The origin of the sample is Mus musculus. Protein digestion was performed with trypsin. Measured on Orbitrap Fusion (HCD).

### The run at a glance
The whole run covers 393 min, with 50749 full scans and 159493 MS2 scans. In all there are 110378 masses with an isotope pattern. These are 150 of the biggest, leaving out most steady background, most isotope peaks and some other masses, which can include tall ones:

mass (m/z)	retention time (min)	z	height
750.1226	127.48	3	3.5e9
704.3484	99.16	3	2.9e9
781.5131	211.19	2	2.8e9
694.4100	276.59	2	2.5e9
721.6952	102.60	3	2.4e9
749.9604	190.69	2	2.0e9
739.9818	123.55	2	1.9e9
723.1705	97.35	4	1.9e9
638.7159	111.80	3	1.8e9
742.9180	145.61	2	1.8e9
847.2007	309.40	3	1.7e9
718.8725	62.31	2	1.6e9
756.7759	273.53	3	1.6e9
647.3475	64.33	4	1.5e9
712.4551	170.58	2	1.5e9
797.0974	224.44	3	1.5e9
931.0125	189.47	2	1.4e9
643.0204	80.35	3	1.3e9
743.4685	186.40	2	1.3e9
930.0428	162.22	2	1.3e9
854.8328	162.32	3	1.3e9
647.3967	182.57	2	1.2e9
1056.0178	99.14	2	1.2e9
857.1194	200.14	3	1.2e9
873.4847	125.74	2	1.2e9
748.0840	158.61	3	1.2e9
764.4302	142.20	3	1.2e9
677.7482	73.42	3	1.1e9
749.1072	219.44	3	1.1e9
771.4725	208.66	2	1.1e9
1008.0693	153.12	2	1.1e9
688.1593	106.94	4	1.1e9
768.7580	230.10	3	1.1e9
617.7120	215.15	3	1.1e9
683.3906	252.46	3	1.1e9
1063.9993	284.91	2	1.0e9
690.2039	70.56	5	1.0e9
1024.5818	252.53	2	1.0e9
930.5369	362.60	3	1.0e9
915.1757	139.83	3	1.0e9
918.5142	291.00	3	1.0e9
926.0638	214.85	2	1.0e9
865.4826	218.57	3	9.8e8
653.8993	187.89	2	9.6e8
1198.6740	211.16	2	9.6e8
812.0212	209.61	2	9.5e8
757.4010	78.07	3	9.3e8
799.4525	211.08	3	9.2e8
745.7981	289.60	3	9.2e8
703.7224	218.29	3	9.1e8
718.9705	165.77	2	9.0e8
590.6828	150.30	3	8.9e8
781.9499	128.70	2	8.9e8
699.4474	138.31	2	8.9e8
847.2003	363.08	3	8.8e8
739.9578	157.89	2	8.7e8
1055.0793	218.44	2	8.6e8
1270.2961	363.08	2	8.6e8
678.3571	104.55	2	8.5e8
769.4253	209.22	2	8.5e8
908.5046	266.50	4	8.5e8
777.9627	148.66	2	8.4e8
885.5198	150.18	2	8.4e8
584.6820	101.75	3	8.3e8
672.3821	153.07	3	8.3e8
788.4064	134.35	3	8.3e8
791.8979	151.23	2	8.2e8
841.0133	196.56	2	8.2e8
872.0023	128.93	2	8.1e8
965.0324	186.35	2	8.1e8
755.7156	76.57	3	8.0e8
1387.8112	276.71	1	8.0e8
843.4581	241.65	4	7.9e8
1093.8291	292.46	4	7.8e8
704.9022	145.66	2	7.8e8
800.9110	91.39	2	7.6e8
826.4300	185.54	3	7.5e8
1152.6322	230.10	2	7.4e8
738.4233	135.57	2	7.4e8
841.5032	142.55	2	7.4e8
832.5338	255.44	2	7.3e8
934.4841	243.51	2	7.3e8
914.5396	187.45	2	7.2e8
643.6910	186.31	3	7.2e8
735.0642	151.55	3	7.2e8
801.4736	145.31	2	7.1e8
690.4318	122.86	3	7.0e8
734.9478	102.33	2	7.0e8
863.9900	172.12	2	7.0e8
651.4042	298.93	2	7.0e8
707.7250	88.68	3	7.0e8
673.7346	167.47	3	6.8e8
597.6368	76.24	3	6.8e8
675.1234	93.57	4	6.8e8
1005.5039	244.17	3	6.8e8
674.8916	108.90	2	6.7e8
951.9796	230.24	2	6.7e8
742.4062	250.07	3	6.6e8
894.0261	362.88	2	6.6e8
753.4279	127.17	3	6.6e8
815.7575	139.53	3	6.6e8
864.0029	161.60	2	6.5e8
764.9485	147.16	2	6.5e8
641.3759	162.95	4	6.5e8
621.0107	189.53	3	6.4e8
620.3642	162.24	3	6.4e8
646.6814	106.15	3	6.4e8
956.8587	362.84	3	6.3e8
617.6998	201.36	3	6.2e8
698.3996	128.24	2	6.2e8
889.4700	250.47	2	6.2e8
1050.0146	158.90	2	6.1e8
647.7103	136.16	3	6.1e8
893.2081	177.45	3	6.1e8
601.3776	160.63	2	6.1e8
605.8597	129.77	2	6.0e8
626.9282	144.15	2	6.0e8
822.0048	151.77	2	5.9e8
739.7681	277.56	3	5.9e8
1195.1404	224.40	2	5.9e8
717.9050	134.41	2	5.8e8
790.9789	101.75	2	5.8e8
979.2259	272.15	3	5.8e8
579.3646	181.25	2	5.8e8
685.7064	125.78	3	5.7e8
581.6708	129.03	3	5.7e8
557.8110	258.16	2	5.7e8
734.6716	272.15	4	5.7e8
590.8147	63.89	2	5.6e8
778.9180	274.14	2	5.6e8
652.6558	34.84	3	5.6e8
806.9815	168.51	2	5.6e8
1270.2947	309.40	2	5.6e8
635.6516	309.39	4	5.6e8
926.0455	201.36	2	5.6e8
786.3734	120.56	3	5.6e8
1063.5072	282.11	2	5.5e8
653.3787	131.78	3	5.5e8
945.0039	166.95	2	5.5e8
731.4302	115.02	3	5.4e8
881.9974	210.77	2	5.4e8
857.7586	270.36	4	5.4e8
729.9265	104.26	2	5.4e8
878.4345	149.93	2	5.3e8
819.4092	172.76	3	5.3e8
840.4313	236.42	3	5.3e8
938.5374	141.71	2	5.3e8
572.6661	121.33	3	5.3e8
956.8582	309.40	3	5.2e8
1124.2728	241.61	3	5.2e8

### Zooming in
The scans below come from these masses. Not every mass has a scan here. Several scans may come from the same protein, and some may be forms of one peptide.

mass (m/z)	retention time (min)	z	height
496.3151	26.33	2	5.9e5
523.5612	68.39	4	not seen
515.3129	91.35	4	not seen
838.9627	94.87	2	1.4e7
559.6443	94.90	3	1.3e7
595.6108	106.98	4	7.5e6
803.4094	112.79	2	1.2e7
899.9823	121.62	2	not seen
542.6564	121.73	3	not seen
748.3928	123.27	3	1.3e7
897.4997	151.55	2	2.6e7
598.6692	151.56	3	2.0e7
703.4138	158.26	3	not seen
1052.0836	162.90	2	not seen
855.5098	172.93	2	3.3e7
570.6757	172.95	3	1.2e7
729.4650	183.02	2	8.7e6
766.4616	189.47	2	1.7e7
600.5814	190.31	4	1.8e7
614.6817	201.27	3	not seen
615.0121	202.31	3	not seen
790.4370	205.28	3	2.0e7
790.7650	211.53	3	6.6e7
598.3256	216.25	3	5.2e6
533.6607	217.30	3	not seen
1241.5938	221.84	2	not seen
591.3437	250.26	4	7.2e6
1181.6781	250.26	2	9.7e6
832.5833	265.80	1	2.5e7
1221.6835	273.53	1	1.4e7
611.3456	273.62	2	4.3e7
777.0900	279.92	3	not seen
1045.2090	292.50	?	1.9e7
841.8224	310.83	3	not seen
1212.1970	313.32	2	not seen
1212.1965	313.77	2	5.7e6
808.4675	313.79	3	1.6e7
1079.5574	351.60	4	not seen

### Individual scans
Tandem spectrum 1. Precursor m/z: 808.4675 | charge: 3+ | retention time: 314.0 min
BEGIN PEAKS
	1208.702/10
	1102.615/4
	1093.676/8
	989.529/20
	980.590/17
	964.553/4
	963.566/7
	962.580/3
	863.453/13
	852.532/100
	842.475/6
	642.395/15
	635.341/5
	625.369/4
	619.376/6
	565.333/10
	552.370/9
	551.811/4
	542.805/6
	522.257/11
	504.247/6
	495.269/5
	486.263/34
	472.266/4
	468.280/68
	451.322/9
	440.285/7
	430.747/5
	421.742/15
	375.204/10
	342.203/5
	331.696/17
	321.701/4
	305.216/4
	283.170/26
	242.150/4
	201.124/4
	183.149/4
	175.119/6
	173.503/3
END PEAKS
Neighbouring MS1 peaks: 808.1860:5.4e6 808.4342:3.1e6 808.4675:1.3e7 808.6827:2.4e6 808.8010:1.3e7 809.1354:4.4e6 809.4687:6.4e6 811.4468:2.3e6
Ion assignments: 175.119 y1, 642.395 y6, 321.701 y6++, 852.532 y8, 980.590 y9, 1093.676 y10, 1208.702 y11, 468.280 b1, 565.333 b2, 989.529 b6, 1102.615 b7, 625.369 y6-NH3, 962.580 y9-H2O, 963.566 y9-NH3, 842.475 b5-H2O, 440.285 a1, 242.150 int. LQ, 342.203 int. LLD, 522.257 int. PPPTE, 635.341 int. PPPTEL, 305.216 whole tag
Peptide candidates:
#1 [TMTpro]-YPPPTELLDLQPLPVSALR (very strong)

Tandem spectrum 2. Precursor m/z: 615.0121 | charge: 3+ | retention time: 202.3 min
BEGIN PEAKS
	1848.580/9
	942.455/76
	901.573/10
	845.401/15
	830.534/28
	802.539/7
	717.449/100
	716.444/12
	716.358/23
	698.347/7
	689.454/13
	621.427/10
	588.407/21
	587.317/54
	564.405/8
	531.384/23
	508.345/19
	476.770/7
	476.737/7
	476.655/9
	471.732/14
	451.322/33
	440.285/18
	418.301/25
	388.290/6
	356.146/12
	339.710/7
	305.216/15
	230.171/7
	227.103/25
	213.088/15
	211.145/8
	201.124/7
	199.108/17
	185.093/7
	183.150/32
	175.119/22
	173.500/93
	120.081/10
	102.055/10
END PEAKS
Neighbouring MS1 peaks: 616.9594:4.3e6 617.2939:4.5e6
Ion assignments: 175.119 y1, 587.317 y5, 716.358 y6, 845.401 y7, 942.455 y8, 471.732 y8++, 418.301 b1, 531.384 b2, 588.407 b3, 717.449 b4, 830.534 b5, 901.573 b6, 698.347 y6-H2O, 689.454 a4, 802.539 a5, 185.093 int. PS, 199.108 int. PE-CO, 201.124 int. SL, 227.103 int. PE, 356.146 int. PEE, 102.055 imm(E), 305.216 whole tag
Peptide candidates:
#1 [TMTpro]-LIGELAPEEPSLDR (very strong)

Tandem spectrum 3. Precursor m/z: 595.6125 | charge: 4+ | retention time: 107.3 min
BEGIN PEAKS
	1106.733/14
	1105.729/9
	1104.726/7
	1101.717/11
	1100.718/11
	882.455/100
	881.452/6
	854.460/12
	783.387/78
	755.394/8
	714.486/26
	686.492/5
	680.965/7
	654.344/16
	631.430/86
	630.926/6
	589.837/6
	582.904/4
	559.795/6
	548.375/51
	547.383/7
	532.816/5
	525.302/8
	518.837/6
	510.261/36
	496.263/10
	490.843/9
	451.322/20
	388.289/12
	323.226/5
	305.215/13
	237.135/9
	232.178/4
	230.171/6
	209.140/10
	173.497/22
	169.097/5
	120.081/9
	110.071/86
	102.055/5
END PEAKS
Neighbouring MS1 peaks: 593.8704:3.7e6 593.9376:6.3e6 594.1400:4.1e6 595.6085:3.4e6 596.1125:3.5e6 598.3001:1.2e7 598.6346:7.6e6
Ion assignments: 451.322 y1, 548.375 y2, 490.843 y3++, 547.383 y4++, 582.904 y5++, 631.430 y6++, 680.965 y7++, 525.302 b2, 654.344 b3, 783.387 b4, 882.455 b5, 510.261 b6++, 559.795 b7++, 755.394 a4, 854.460 a5, 169.097 int. PA, 209.140 int. VH-CO, 237.135 int. VH, 714.486 int. PALK[TMTpro], 102.055 imm(E), 110.071 imm(H), 305.215 whole tag
Peptide candidates:
#1 [TMTpro]-GYEEVHVPALK[TMTpro]PK[TMTpro] (very strong)

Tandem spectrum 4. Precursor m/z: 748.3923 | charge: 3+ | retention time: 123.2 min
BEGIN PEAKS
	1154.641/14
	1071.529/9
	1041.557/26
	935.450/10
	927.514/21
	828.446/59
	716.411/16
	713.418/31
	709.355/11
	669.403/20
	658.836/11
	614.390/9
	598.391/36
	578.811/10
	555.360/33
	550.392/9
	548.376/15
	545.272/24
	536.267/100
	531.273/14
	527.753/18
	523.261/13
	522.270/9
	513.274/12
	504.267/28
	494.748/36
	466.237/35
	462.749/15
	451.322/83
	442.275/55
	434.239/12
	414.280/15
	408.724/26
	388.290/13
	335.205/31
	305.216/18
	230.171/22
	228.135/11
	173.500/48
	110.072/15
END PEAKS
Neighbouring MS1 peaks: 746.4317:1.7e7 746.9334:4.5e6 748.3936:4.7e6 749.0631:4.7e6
Ion assignments: 451.322 y1, 598.391 y2, 713.418 y3, 828.446 y4, 927.514 y5, 1041.557 y6, 1154.641 y7, 442.275 b1, 555.360 b2, 669.403 b3, 335.205 b3++, 408.724 b4++, 466.237 b5++, 494.748 b6++, 545.272 b7++, 658.836 b9++, 1071.529 b7-H2O, 536.267 b7-H2O++, 414.280 a1, 228.135 int. IN, 110.072 imm(H), 305.216 whole tag
Peptide candidates:
#1 [TMTpro]-HINM[Oxidation]DGTINVDDFK[TMTpro] (very strong)

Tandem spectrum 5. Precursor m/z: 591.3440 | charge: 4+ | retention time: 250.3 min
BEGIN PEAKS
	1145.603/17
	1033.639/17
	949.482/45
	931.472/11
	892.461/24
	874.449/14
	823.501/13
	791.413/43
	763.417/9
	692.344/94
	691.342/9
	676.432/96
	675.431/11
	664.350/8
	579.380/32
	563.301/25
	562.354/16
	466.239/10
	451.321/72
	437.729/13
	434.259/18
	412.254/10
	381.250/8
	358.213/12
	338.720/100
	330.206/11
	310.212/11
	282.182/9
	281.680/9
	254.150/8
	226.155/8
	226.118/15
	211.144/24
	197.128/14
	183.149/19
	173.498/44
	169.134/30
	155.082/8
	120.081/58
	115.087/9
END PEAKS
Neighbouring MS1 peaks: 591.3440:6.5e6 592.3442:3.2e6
Ion assignments: 451.321 y1, 579.380 y2, 676.432 y3, 338.720 y3++, 823.501 y4, 412.254 y4++, 1033.639 y6, 434.259 b1, 563.301 b2, 692.344 b3, 791.413 b4, 892.461 b5, 949.482 b6, 1145.603 b8, 562.354 y2-NH3, 281.680 y2-NH3++, 330.206 y3-NH3++, 874.449 b5-H2O, 931.472 b6-H2O, 664.350 a3, 763.417 a4, 155.082 int. GP, 169.134 int. PV-CO, 183.149 int. PL-CO, 197.128 int. PV, 211.144 int. PL, 226.118 int. PQ, 254.150 int. GPV, 282.182 int. IAP, 310.212 int. PVI, 358.213 int. PLF, 381.250 int. PVIA, 120.081 imm(F)
Peptide candidates:
#1 [TMTpro]-EEEVTGPVIAPLFPQK[TMTpro] (very strong)

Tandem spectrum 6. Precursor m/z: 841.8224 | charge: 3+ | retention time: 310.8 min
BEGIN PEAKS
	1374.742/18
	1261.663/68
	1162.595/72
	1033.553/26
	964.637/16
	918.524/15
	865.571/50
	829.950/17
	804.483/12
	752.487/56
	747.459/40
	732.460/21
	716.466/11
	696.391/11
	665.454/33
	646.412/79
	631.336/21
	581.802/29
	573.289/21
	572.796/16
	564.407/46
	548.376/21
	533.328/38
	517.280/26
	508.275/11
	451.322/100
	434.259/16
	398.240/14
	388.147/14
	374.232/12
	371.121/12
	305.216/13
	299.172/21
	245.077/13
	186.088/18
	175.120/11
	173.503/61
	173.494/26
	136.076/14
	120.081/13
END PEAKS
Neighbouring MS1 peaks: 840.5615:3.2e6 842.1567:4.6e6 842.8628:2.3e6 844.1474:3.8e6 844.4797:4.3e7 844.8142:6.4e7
Ion assignments: 451.322 y1, 564.407 y2, 665.454 y3, 752.487 y4, 865.571 y5, 964.637 y6, 434.259 b1, 533.328 b2, 646.412 b3, 747.459 b4, 804.483 b5, 918.524 b6, 1033.553 b7, 1162.595 b8, 1261.663 b9, 1374.742 b10, 186.088 int. GQ, 245.077 int. DE, 299.172 int. IGQ, 388.147 int. TGND, 398.240 int. VIGQ, 305.216 whole tag
Peptide candidates:
#1 [TMTpro]-EVLTGNDEVIGQVLSTLK[TMTpro] (very strong)

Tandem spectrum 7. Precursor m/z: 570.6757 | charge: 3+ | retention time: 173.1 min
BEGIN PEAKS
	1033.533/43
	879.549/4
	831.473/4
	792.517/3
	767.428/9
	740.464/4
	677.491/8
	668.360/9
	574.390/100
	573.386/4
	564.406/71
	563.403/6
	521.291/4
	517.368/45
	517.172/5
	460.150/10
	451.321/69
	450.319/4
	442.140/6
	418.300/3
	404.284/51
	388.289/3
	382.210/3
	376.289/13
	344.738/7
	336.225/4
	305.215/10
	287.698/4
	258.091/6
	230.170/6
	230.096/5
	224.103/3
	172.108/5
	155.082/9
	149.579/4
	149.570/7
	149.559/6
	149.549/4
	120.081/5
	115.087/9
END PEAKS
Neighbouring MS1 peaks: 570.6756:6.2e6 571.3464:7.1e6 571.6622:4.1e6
Ion assignments: 451.321 y1, 564.406 y2, 677.491 y3, 792.517 y4, 879.549 y5, 404.284 b1, 517.368 b2, 574.390 b3, 831.473 b5, 1033.533 b7, 376.289 a1, 155.082 int. GP, 230.096 int. PC[Carbamidomethyl]-CO, 258.091 int. PC[Carbamidomethyl], 460.150 int. PC[Carbamidomethyl]SD, 305.215 whole tag
Peptide candidates:
#1 [TMTpro]-VLGPC[Carbamidomethyl]SDILK[TMTpro] (very strong)

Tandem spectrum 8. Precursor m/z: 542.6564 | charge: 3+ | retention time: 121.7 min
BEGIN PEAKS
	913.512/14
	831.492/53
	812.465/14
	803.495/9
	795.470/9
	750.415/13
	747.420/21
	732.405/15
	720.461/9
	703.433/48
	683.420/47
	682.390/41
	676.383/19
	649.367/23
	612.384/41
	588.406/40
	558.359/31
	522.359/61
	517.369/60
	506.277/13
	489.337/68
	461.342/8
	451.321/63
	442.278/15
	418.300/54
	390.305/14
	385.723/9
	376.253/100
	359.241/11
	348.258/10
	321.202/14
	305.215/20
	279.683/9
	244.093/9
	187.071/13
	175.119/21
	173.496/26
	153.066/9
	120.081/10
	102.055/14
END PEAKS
Ion assignments: 451.321 y1, 522.359 y2, 682.390 y3, 795.470 y4, 418.300 b1, 517.369 b2, 588.406 b3, 703.433 b4, 831.492 b5, 390.305 a1, 803.495 a5, 187.071 int. AD, 244.093 int. DQ, 305.215 whole tag
Peptide candidates:
#1 [TMTpro]-IVADQLC[Carbamidomethyl]AK[TMTpro] (very strong)
Probably mixed in: [TMTpro]-AIC[Carbamidomethyl]TEAGLM[Oxidation]ALR (3+), giving 175.119 y1, 359.241 y3, 489.337 b2, 506.277 y4, 649.367 b3, 676.383 y6, 747.420 y7, 750.415 b4

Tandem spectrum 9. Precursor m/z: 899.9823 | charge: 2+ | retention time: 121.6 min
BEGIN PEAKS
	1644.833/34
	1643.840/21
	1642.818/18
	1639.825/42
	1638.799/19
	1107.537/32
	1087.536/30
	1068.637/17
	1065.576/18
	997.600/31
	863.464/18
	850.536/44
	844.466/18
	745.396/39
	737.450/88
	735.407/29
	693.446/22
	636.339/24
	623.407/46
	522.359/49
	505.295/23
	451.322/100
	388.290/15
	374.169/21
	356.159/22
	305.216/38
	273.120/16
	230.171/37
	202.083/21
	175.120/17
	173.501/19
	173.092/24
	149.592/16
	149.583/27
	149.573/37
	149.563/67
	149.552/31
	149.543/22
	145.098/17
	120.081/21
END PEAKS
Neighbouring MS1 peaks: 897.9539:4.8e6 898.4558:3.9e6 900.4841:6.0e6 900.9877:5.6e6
Ion assignments: 451.322 y1, 522.359 y2, 623.407 y3, 737.450 y4, 850.536 y5, 997.600 y6, 1068.637 y7, 173.092 b2, 374.169 b4, 356.159 b4-H2O, 145.098 a2, 273.120 int. ASN, 120.081 imm(F), 305.216 whole tag
Peptide candidates:
#1 TASNVEEAFINTAK[TMTpro] (very strong)

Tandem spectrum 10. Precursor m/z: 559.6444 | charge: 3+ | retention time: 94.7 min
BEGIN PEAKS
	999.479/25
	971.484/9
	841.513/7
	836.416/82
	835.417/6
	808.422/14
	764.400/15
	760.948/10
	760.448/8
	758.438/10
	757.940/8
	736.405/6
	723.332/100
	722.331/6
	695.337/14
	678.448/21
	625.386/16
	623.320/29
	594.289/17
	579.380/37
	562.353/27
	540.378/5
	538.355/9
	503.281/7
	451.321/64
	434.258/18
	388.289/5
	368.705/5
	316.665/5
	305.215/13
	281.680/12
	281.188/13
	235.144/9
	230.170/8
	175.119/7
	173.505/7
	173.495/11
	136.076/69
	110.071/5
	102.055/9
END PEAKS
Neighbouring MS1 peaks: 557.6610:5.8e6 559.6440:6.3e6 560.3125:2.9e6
Ion assignments: 451.321 y1, 579.380 y2, 678.448 y3, 841.513 y4, 434.258 b1, 594.289 b2, 723.332 b3, 836.416 b4, 999.479 b5, 562.353 y2-NH3, 281.680 y2-NH3++, 695.337 a3, 808.422 a4, 971.484 a5, 102.055 imm(E), 136.076 imm(Y), 305.215 whole tag
Peptide candidates:
#1 [TMTpro]-EC[Carbamidomethyl]ELYVQK[TMTpro] (very strong)

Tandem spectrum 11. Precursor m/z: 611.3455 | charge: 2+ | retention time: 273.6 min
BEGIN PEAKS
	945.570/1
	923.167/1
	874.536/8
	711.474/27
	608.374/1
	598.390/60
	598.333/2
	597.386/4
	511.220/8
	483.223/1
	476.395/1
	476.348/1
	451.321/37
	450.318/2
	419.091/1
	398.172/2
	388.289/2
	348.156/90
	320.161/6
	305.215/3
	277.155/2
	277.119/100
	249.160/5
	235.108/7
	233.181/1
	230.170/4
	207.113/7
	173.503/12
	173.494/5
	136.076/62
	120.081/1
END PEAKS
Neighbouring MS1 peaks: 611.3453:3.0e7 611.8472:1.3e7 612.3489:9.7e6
Ion assignments: 451.321 y1, 598.390 y2, 711.474 y3, 874.536 y4, 945.570 y5, 277.119 b2, 348.156 b3, 511.220 b4, 320.161 a3, 483.223 a4, 207.113 int. YA-CO, 235.108 int. YA, 249.160 int. YL-CO, 277.155 int. YL, 398.172 int. YAY, 120.081 imm(F), 136.076 imm(Y), 305.215 whole tag
Peptide candidates:
#1 [Acetyl]-AYAYLFK[TMTpro] (very strong)

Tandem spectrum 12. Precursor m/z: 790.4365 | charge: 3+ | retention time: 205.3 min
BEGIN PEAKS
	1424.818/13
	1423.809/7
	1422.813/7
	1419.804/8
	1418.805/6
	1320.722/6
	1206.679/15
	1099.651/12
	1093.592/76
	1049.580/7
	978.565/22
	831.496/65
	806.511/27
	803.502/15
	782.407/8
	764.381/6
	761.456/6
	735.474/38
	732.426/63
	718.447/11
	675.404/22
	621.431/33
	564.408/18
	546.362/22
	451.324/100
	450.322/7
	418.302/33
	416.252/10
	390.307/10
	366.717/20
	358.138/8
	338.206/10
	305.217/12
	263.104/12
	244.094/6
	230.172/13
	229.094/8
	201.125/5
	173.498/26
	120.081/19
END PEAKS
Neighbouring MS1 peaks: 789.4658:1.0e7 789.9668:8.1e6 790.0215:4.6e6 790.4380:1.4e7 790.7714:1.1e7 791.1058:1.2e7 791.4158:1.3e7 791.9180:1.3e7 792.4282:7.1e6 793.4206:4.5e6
Ion assignments: 451.324 y1, 564.408 y2, 621.431 y3, 735.474 y4, 806.511 y5, 418.302 b1, 546.362 b2, 675.404 b3, 732.426 b4, 831.496 b5, 978.565 b6, 1093.592 b7, 1206.679 b8, 1320.722 b9, 718.447 y4-NH3, 390.307 a1, 803.502 a5, 229.094 int. NN, 244.094 int. NE, 263.104 int. FD, 358.138 int. NNE, 120.081 imm(F), 305.217 whole tag
Peptide candidates:
#1 [TMTpro]-IQEGVFDINNEANGIK[TMTpro] (very strong)

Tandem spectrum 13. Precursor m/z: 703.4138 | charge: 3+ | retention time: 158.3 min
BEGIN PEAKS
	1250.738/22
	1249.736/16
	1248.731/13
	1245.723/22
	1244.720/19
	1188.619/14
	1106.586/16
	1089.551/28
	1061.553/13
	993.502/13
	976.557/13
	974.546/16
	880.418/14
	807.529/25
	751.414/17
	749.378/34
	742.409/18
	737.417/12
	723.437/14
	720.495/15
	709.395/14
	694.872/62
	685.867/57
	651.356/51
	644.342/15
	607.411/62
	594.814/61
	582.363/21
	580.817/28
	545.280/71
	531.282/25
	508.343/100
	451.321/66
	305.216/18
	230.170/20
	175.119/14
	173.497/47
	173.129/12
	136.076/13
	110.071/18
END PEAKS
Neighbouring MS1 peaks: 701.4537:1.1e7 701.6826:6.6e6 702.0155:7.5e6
Ion assignments: 451.321 y1, 508.343 y2, 607.411 y3, 720.495 y4, 807.529 y5, 1089.551 b7, 545.280 b7++, 1188.619 b8, 594.814 b8++, 651.356 b9++, 694.872 b10++, 751.414 b11++, 685.867 b10-H2O++, 742.409 b11-H2O++, 1061.553 a7, 305.216 whole tag
Peptide candidates:
#1 [TMTpro]-RDEPTGEVLSLVGK[TMTpro] (very strong)

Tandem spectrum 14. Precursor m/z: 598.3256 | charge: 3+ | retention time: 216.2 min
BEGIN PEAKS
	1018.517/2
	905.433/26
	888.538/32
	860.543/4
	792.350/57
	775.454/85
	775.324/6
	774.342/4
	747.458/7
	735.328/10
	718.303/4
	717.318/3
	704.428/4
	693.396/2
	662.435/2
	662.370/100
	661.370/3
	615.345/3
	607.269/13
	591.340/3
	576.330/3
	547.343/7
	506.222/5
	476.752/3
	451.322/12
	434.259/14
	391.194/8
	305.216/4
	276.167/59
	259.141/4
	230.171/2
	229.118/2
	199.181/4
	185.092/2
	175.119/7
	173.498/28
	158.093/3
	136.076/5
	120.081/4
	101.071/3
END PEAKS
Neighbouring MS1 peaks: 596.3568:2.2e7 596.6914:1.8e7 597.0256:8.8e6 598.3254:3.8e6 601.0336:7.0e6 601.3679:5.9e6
Ion assignments: 175.119 y1, 276.167 y2, 391.194 y3, 506.222 y4, 607.269 y5, 735.328 y6, 792.350 y7, 905.433 y8, 1018.517 y9, 434.259 b1, 547.343 b2, 662.370 b3, 775.454 b4, 888.538 b5, 158.093 y1-NH3, 259.141 y2-NH3, 717.318 y6-H2O, 718.303 y6-NH3, 774.342 y7-H2O, 775.324 y7-NH3, 747.458 a4, 860.543 a5, 229.118 int. ID, 101.071 imm(Q), 305.216 whole tag
Peptide candidates:
#1 [TMTpro]-EIDLLLGQTDDTR (very strong)

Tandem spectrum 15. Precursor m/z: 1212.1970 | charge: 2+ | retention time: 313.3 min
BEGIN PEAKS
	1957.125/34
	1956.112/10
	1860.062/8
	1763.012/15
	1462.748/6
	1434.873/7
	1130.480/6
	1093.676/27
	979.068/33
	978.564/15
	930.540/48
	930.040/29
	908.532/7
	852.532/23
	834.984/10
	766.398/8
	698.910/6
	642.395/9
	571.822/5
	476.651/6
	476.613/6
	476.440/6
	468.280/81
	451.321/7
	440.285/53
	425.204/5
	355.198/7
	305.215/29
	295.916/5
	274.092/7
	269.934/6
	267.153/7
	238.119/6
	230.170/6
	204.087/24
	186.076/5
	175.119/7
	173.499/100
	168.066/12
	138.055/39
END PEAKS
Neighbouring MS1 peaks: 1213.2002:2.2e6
The same neutral mass as scan 1, at another charge. Shared peaks include that scan's b1, y1, y6, y8 and y10.
Ion assignments: 175.119 y1, 642.395 y6, 852.532 y8, 1093.676 y10, 1434.873 y13, 930.040 y17++, 1956.112 y18, 978.564 y18++, 468.280 b1, 440.285 a1, 355.198 int. PVSA, 425.204 int. PPTE, 305.215 whole tag, 930.540 y17++ 13C, 979.068 y18++ 13C
Peptide candidates:
#1 [TMTpro]-YPPPTELLDLQPLPVSALR (strong)

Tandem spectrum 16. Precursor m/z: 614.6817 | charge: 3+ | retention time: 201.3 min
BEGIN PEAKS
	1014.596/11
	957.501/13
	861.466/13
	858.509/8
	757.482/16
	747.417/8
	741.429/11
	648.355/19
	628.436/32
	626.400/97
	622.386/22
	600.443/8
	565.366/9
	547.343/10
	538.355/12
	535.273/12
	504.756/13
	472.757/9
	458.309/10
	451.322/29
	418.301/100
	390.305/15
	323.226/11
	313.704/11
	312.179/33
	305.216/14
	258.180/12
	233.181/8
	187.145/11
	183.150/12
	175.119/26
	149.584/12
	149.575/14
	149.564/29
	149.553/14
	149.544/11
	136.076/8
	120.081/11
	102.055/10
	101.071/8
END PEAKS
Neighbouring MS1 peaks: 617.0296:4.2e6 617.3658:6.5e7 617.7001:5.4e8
Ion assignments: 175.119 y1, 458.309 y4, 626.400 y6, 313.704 y6++, 741.429 y7, 957.501 y9, 418.301 b1, 628.436 b3, 757.482 b4, 390.305 a1, 600.443 a3, 101.071 imm(Q), 102.055 imm(E), 305.216 whole tag
Peptide candidates:
#1 [TMTpro]-LPLEQSEDPAGLIR (very strong)

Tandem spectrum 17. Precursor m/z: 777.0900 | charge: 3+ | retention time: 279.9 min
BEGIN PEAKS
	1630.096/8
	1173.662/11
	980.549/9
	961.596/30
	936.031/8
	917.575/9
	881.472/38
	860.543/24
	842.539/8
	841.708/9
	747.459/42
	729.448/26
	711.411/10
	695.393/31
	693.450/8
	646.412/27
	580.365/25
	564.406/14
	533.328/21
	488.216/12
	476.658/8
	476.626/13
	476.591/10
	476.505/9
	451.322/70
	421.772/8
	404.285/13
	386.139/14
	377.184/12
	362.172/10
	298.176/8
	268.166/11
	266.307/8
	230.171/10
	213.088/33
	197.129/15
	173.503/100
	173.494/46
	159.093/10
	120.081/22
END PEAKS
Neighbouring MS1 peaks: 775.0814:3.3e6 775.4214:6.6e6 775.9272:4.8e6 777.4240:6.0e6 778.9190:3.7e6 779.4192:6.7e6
Ion assignments: 451.322 y1, 580.365 y2, 695.393 y3, 881.472 y4, 404.285 b1, 533.328 b2, 646.412 b3, 747.459 b4, 860.543 b5, 961.596 b6, 1173.662 b8, 729.448 b4-H2O, 842.539 b5-H2O, 213.088 int. PD, 488.216 int. PDFQ, 120.081 imm(F), 159.093 imm(W)
Peptide candidates:
#1 [TMTpro]-VELTITPDFQWDEK[TMTpro] (very strong)

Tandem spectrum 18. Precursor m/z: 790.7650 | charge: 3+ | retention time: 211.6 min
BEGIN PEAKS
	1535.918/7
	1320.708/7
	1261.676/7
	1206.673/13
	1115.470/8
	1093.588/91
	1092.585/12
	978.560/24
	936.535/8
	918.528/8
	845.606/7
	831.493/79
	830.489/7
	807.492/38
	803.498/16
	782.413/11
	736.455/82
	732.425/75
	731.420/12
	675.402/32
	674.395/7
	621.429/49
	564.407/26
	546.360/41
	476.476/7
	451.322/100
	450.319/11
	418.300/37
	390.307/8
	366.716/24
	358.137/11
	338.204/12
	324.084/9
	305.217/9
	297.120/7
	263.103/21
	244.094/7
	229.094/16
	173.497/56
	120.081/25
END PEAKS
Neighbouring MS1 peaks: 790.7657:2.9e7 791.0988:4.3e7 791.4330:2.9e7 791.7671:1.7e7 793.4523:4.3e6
Relative to scan 12, the neutral mass is about 0.99 Da heavier. Shared peaks include that scan's b5, b6, b7, b8, b9, y1, y2 and y3. Moved by the same mass: that scan's y4 to 736.455, y5 to 807.492.
Ion assignments: 451.322 y1, 564.407 y2, 621.429 y3, 736.455 y4, 807.492 y5, 936.535 y6, 418.300 b1, 546.360 b2, 675.402 b3, 732.425 b4, 831.493 b5, 978.560 b6, 1093.588 b7, 1206.673 b8, 1320.708 b9, 918.528 y6-H2O, 390.307 a1, 803.498 a5, 229.094 int. NN, 244.094 int. NE, 263.103 int. FD, 358.137 int. NNE, 120.081 imm(F), 305.217 whole tag
Peptide candidates:
#1 [TMTpro]-IQEGVFDINNEAN[Deamidated]GIK[TMTpro] (very strong)

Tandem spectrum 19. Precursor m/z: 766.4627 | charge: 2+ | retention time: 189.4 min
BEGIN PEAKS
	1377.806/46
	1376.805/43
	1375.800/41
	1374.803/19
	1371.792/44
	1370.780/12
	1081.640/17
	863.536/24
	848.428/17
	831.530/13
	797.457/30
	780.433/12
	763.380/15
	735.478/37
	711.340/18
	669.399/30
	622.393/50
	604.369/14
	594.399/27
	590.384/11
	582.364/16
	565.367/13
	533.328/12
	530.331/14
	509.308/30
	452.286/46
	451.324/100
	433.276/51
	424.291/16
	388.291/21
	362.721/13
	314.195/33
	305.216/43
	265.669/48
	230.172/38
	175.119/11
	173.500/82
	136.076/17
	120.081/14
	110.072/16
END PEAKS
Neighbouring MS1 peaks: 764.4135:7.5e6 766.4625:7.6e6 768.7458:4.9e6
Ion assignments: 451.324 y1, 582.364 y2, 669.399 y3, 797.457 y4, 452.286 b1, 509.308 b2, 622.393 b3, 735.478 b4, 863.536 b5, 780.433 y4-NH3, 424.291 a1, 594.399 a3, 120.081 imm(F), 305.216 whole tag
Peptide candidates:
#1 [TMTpro]-FGLIQSMK[TMTpro] (very strong)

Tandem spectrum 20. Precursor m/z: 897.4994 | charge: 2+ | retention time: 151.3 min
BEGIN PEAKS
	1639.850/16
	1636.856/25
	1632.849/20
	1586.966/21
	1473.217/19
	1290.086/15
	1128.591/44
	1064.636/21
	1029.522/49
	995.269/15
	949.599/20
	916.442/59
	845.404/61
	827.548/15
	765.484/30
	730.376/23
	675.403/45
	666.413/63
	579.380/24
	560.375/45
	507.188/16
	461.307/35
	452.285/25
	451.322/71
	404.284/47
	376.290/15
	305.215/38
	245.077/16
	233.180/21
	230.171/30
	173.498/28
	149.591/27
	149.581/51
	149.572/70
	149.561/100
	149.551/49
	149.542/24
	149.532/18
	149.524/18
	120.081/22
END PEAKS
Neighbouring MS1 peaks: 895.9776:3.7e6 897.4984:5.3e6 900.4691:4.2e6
Ion assignments: 451.322 y1, 579.380 y2, 666.413 y3, 765.484 y4, 949.599 y6, 1064.636 y7, 452.285 b1, 730.376 b3, 845.404 b4, 916.442 b5, 1029.522 b6, 1128.591 b7, 120.081 imm(F), 305.215 whole tag
Peptide candidates:
#1 [TMTpro]-FYDDAIVSQK[TMTpro] (very strong)

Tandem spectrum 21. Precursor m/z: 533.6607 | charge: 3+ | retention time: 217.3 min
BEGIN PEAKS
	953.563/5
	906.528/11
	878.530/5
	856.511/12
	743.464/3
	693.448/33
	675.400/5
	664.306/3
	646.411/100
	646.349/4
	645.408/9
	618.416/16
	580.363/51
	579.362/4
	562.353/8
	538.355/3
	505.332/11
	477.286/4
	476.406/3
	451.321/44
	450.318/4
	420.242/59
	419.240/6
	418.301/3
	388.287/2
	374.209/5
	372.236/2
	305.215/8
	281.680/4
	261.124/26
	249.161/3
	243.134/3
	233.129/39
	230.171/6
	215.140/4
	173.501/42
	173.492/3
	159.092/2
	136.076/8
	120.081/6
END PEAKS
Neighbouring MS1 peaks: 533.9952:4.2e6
Ion assignments: 451.321 y1, 580.363 y2, 693.448 y3, 856.511 y4, 953.563 y5, 477.286 y5++, 420.242 b1, 646.411 b3, 743.464 b4, 906.528 b5, 562.353 y2-H2O, 281.680 y2-H2O++, 505.332 a2, 618.416 a3, 878.530 a5, 215.140 int. LE-CO, 233.129 int. PY-CO, 243.134 int. LE, 261.124 int. PY, 374.209 int. IPY, 136.076 imm(Y), 305.215 whole tag
Peptide candidates:
#1 [TMTpro]-DLIPYLEK[TMTpro] (very strong)

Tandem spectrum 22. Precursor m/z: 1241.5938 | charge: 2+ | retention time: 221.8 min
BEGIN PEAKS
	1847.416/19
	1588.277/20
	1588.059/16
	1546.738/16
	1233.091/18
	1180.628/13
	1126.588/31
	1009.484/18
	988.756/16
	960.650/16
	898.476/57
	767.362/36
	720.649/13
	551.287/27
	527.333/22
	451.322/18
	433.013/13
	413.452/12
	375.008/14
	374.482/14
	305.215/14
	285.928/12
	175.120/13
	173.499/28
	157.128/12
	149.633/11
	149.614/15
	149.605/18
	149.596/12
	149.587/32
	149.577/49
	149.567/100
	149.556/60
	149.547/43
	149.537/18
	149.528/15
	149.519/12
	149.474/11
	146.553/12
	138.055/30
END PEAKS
Ion assignments: 175.120 y1, 527.333 y5, 898.476 y9, 1126.588 y11, 551.287 b2, 767.362 b4, 1009.484 b6, 1233.091 precursor-NH3++, 305.215 whole tag
Peptide candidates:
#1 [TMTpro]-MDTDLETMDLDQGGEALAPR (strong)

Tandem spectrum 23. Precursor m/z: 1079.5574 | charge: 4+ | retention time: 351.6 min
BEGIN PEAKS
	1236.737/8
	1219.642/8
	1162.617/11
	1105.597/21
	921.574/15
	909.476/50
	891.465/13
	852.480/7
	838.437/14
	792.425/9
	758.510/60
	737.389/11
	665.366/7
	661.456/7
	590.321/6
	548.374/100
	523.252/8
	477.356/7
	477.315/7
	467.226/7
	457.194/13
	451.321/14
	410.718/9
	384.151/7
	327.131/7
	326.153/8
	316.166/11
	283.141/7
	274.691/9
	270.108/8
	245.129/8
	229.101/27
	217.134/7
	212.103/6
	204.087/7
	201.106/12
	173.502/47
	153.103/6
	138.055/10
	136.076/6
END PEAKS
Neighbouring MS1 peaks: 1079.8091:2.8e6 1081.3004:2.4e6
Ion assignments: 451.321 y1, 548.374 y2, 274.691 y2++, 661.456 y3, 758.510 y4, 921.574 y5, 1236.737 y8, 590.321 b5, 737.389 b6, 838.437 b7, 909.476 b8, 1105.597 b10, 1162.617 b11, 1219.642 b12, 891.465 b8-H2O, 201.106 int. PM-CO, 212.103 int. PN, 217.134 int. PF-CO, 229.101 int. PM, 245.129 int. PF, 270.108 int. GPD, 283.141 int. PNA, 316.166 int. APF, 326.153 int. PMP, 327.131 int. GGPD, 457.194 int. PMPM, 467.226 int. PSPNA, 523.252 int. PVGGPD, 136.076 imm(Y)
Peptide candidates:
#1 [TMTpro]-GGGGGFTAPVGGPDGIVPMPMPMPMPSPNAPFAYPLPK[TMTpro] (strong)

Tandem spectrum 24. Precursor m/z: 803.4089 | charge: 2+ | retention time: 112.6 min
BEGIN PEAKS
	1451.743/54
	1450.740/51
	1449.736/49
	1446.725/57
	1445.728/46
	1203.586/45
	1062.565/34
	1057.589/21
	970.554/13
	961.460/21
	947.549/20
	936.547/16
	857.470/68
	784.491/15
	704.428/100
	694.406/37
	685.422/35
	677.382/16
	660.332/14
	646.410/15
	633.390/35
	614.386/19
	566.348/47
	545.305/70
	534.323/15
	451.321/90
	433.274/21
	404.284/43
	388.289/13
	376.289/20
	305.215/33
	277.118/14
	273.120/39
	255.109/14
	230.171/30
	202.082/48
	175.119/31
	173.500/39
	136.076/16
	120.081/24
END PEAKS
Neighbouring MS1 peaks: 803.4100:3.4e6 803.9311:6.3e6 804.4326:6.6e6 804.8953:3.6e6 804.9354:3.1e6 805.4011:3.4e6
Ion assignments: 451.321 y1, 566.348 y2, 694.406 y3, 857.470 y4, 970.554 y5, 1057.589 y6, 202.082 b2, 273.120 b3, 677.382 y3-NH3, 255.109 b3-H2O, 120.081 imm(F), 136.076 imm(Y), 305.215 whole tag
Peptide candidates:
#1 NSAFESLYQDK[TMTpro] (very strong)

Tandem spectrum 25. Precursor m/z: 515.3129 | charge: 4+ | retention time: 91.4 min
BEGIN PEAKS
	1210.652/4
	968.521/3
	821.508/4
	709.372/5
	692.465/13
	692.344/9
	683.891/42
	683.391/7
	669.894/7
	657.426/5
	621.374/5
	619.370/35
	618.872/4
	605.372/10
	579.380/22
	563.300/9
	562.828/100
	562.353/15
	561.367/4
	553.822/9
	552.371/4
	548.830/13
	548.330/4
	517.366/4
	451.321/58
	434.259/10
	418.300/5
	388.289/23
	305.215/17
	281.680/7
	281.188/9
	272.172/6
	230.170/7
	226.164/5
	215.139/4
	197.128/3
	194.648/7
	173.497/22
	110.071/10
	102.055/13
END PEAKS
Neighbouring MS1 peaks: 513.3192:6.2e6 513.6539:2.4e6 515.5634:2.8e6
Ion assignments: 451.321 y1, 226.164 y1++, 579.380 y2, 692.465 y3, 821.508 y4, 434.259 b1, 563.300 b2, 692.344 b3, 562.828 b4++, 619.370 b5++, 683.891 b6++, 561.367 y2-H2O, 562.353 y2-NH3, 281.680 y2-NH3++, 553.822 b4-H2O++, 102.055 imm(E), 305.215 whole tag
Peptide candidates:
#1 [TMTpro]-EEEK[TMTpro]LELQK[TMTpro] (very strong)

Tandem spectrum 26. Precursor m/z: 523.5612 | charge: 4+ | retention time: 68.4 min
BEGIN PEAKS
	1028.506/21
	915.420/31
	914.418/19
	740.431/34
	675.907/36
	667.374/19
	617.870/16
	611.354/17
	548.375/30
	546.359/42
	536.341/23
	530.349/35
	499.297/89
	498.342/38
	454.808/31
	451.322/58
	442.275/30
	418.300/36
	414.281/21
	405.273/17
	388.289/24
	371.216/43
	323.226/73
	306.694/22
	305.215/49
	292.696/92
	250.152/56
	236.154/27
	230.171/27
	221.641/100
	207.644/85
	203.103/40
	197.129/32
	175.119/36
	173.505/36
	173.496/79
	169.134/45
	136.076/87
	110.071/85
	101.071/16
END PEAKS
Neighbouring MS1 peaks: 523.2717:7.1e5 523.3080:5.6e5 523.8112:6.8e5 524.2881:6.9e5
Ion assignments: 175.119 y1, 498.342 y4, 530.349 y6++, 675.907 y8++, 740.431 y9++, 442.275 b1, 221.641 b1++, 499.297 b2, 250.152 b2++, 306.694 b3++, 371.216 b4++, 414.281 a1, 101.071 imm(Q), 110.071 imm(H), 136.076 imm(Y), 305.215 whole tag
Peptide candidates:
#1 [TMTpro]-HGIEYQEK[TMTpro]PLLR (very strong)

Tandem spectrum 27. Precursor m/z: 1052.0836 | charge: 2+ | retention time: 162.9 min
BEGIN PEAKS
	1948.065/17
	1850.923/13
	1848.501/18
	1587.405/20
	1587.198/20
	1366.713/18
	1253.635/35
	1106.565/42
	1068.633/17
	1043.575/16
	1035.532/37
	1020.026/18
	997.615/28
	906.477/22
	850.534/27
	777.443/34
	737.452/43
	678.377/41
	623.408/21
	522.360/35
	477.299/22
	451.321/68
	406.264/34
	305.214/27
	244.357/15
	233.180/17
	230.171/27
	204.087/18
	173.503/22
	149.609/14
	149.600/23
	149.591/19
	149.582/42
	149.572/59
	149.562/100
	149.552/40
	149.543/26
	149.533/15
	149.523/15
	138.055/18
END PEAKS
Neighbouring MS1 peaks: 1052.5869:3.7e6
Compared with scan 9, the neutral mass is about 304.20 Da heavier. Recurring here: that scan's y1, y2, y3, y4, y5, y6 and y7. Shifted by that mass: scan 9's b2 to 477.299, b4 to 678.377.
Ion assignments: 451.321 y1, 522.360 y2, 623.408 y3, 737.452 y4, 850.534 y5, 997.615 y6, 1068.633 y7, 406.264 b1, 477.299 b2, 678.377 b4, 777.443 b5, 906.477 b6, 1035.532 b7, 1106.565 b8, 1253.635 b9, 1366.713 b10, 1043.575 precursor-NH3++, 305.214 whole tag
Peptide candidates:
#1 [TMTpro]-TASNVEEAFINTAK[TMTpro] (very strong)

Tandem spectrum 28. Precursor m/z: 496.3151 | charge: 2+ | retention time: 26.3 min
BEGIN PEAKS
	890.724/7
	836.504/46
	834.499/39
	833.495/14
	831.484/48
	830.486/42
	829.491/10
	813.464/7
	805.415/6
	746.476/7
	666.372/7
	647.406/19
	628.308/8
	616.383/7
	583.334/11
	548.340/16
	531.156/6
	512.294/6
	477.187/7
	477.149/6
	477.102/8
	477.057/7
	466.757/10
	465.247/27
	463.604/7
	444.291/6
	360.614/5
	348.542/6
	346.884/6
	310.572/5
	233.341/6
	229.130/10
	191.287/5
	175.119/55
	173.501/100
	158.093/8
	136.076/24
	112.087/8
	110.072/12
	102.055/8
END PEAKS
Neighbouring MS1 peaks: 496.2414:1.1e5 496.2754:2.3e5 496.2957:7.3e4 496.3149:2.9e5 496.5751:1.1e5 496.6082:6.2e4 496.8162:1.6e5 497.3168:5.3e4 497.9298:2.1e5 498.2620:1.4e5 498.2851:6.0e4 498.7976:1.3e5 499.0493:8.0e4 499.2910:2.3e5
Ion assignments: 175.119 y1, 444.291 y4, 616.383 y6, 548.340 b3, 647.406 b4, 746.476 b5, 158.093 y1-NH3, 229.130 y2-NH3, 112.087 imm(R-NH3)
Peptide candidates:
#1 [TMTpro]-AATVVAR (moderate)

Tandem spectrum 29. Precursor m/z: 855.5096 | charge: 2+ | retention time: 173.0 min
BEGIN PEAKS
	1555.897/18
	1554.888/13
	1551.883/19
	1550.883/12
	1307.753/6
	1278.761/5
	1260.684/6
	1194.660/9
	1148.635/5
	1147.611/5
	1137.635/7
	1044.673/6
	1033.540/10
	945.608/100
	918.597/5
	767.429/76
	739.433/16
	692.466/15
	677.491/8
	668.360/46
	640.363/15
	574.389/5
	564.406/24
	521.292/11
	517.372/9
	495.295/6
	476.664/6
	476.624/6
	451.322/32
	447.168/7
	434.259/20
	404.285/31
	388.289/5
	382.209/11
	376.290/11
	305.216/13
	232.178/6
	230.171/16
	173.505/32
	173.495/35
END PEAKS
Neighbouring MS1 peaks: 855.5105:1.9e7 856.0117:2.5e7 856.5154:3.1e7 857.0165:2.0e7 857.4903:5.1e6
The same neutral mass as scan 7, in a different charge state and at about the same time. Recurring here: that scan's b1, b2, b3, b7, y1, y2 and y3.
Ion assignments: 451.322 y1, 564.406 y2, 677.491 y3, 404.285 b1, 517.372 b2, 574.389 b3, 1033.540 b7, 376.290 a1, 305.216 whole tag
Peptide candidates:
#1 [TMTpro]-VLGPC[Carbamidomethyl]SDILK[TMTpro] (very strong)

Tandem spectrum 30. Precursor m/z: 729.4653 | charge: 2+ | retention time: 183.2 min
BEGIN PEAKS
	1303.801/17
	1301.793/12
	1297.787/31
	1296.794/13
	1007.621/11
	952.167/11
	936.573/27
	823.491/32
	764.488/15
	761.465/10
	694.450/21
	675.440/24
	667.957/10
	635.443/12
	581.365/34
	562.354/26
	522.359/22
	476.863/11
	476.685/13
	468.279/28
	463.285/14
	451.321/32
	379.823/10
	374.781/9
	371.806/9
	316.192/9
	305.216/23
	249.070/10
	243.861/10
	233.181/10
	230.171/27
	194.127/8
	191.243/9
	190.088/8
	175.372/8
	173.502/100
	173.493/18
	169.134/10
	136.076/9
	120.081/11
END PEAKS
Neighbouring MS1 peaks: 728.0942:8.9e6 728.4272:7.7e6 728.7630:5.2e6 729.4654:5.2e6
Ion assignments: 451.321 y1, 522.359 y2, 635.443 y3, 764.488 y4, 468.279 b1, 581.365 b2, 694.450 b3, 823.491 b4, 936.573 b5, 1007.621 b6, 136.076 imm(Y), 305.216 whole tag
Peptide candidates:
#1 [TMTpro]-YLIEIAK[TMTpro] (very strong)

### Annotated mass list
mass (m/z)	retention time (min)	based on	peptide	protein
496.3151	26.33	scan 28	[TMTpro]-AATVVAR (uncertain)	Prkar1a (or a close relative), if the peptide is right
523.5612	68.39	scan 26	[TMTpro]-HGIEYQEK[TMTpro]PLLR	Fads2
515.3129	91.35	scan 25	[TMTpro]-EEEK[TMTpro]LELQK[TMTpro]	Snrnp200
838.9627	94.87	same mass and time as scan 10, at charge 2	[TMTpro]-EC[Carbamidomethyl]ELYVQK[TMTpro]	Prkar1a
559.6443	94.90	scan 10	[TMTpro]-EC[Carbamidomethyl]ELYVQK[TMTpro]	Prkar1a
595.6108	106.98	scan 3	[TMTpro]-GYEEVHVPALK[TMTpro]PK[TMTpro]	Snrnp200
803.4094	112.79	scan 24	NSAFESLYQDK[TMTpro]	Snrnp200
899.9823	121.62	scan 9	TASNVEEAFINTAK[TMTpro]	Rab2a
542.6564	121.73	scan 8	[TMTpro]-IVADQLC[Carbamidomethyl]AK[TMTpro]	Ist1
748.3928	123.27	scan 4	[TMTpro]-HINM[Oxidation]DGTINVDDFK[TMTpro]	Snrnp200
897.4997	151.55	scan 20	[TMTpro]-FYDDAIVSQK[TMTpro]	Snrnp200
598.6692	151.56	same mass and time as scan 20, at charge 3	[TMTpro]-FYDDAIVSQK[TMTpro]	Snrnp200
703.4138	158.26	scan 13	[TMTpro]-RDEPTGEVLSLVGK[TMTpro]	Snrnp200
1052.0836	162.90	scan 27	[TMTpro]-TASNVEEAFINTAK[TMTpro]	Rab2a
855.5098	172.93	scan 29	[TMTpro]-VLGPC[Carbamidomethyl]SDILK[TMTpro]	Prkar1a
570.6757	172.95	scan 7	[TMTpro]-VLGPC[Carbamidomethyl]SDILK[TMTpro]	Prkar1a
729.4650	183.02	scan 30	[TMTpro]-YLIEIAK[TMTpro]	Ist1
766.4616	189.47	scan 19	[TMTpro]-FGLIQSMK[TMTpro]	Ist1
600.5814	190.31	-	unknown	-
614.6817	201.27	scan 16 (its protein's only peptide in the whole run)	[TMTpro]-LPLEQSEDPAGLIR	Ngly1 (rests on one peptide)
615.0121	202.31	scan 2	[TMTpro]-LIGELAPEEPSLDR	Fads2
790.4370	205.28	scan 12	[TMTpro]-IQEGVFDINNEANGIK[TMTpro]	Rab2a
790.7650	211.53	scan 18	[TMTpro]-IQEGVFDINNEAN[Deamidated]GIK[TMTpro]	Rab2a
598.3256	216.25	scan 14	[TMTpro]-EIDLLLGQTDDTR	Snrnp200
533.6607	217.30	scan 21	[TMTpro]-DLIPYLEK[TMTpro]	Snrnp200
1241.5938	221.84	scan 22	[TMTpro]-MDTDLETMDLDQGGEALAPR	Snrnp200
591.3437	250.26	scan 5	[TMTpro]-EEEVTGPVIAPLFPQK[TMTpro]	Snrnp200
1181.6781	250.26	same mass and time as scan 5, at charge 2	[TMTpro]-EEEVTGPVIAPLFPQK[TMTpro]	Snrnp200
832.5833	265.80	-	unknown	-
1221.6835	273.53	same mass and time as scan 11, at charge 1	[Acetyl]-AYAYLFK[TMTpro]	Rab2a
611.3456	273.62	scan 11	[Acetyl]-AYAYLFK[TMTpro]	Rab2a
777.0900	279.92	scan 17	[TMTpro]-VELTITPDFQWDEK[TMTpro]	Snrnp200
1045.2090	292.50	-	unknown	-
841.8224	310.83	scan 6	[TMTpro]-EVLTGNDEVIGQVLSTLK[TMTpro]	Atp6ap1
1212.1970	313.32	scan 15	[TMTpro]-YPPPTELLDLQPLPVSALR	Snrnp200
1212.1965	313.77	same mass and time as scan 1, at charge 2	[TMTpro]-YPPPTELLDLQPLPVSALR	Snrnp200
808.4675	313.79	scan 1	[TMTpro]-YPPPTELLDLQPLPVSALR	Snrnp200
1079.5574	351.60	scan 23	[TMTpro]-GGGGGFTAPVGGPDGIVPMPMPMPMPSPNAPFAYPLPK[TMTpro]	Ist1

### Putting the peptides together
- Scans 1, 3, 4, 5, 13, 14, 15, 17, 20, 21, 22, 24 and 25: 12 peptides of U5 small nuclear ribonucleoprotein 200 kDa helicase (Snrnp200, Q6P4T2). These scans cover residues 33-46, 156-168, 275-284, 387-406, 441-453, 524-537, 1031-1039, 1200-1213, 1295-1324, 1596-1603 and 2044-2059 of its 2136 residues.
- Scans 2 and 26: 2 peptides of Acyl-CoA 6-desaturase (Fads2, Q9Z0R9). These scans cover residues 90-103 and 410-421 of its 444 residues.
- Scans 7, 10 and 29: 2 peptides of cAMP-dependent protein kinase type I-alpha regulatory subunit (Prkar1a, Q9DBC7). These scans cover residues 17-24 and 358-367 of its 381 residues. Scan 28 may belong here too.
- Scans 8, 19, 23 and 30: 4 peptides of IST1 homolog (Ist1, Q9CX00). These scans cover residues 83-90, 119-127, 165-171 and 212-249 of its 362 residues.
- Scans 9, 11, 12, 18 and 27: 3 peptides of Ras-related protein Rab-2A (Rab2a, P53994). These scans cover residues 2-8, 152-165 and 171-186 of its 212 residues.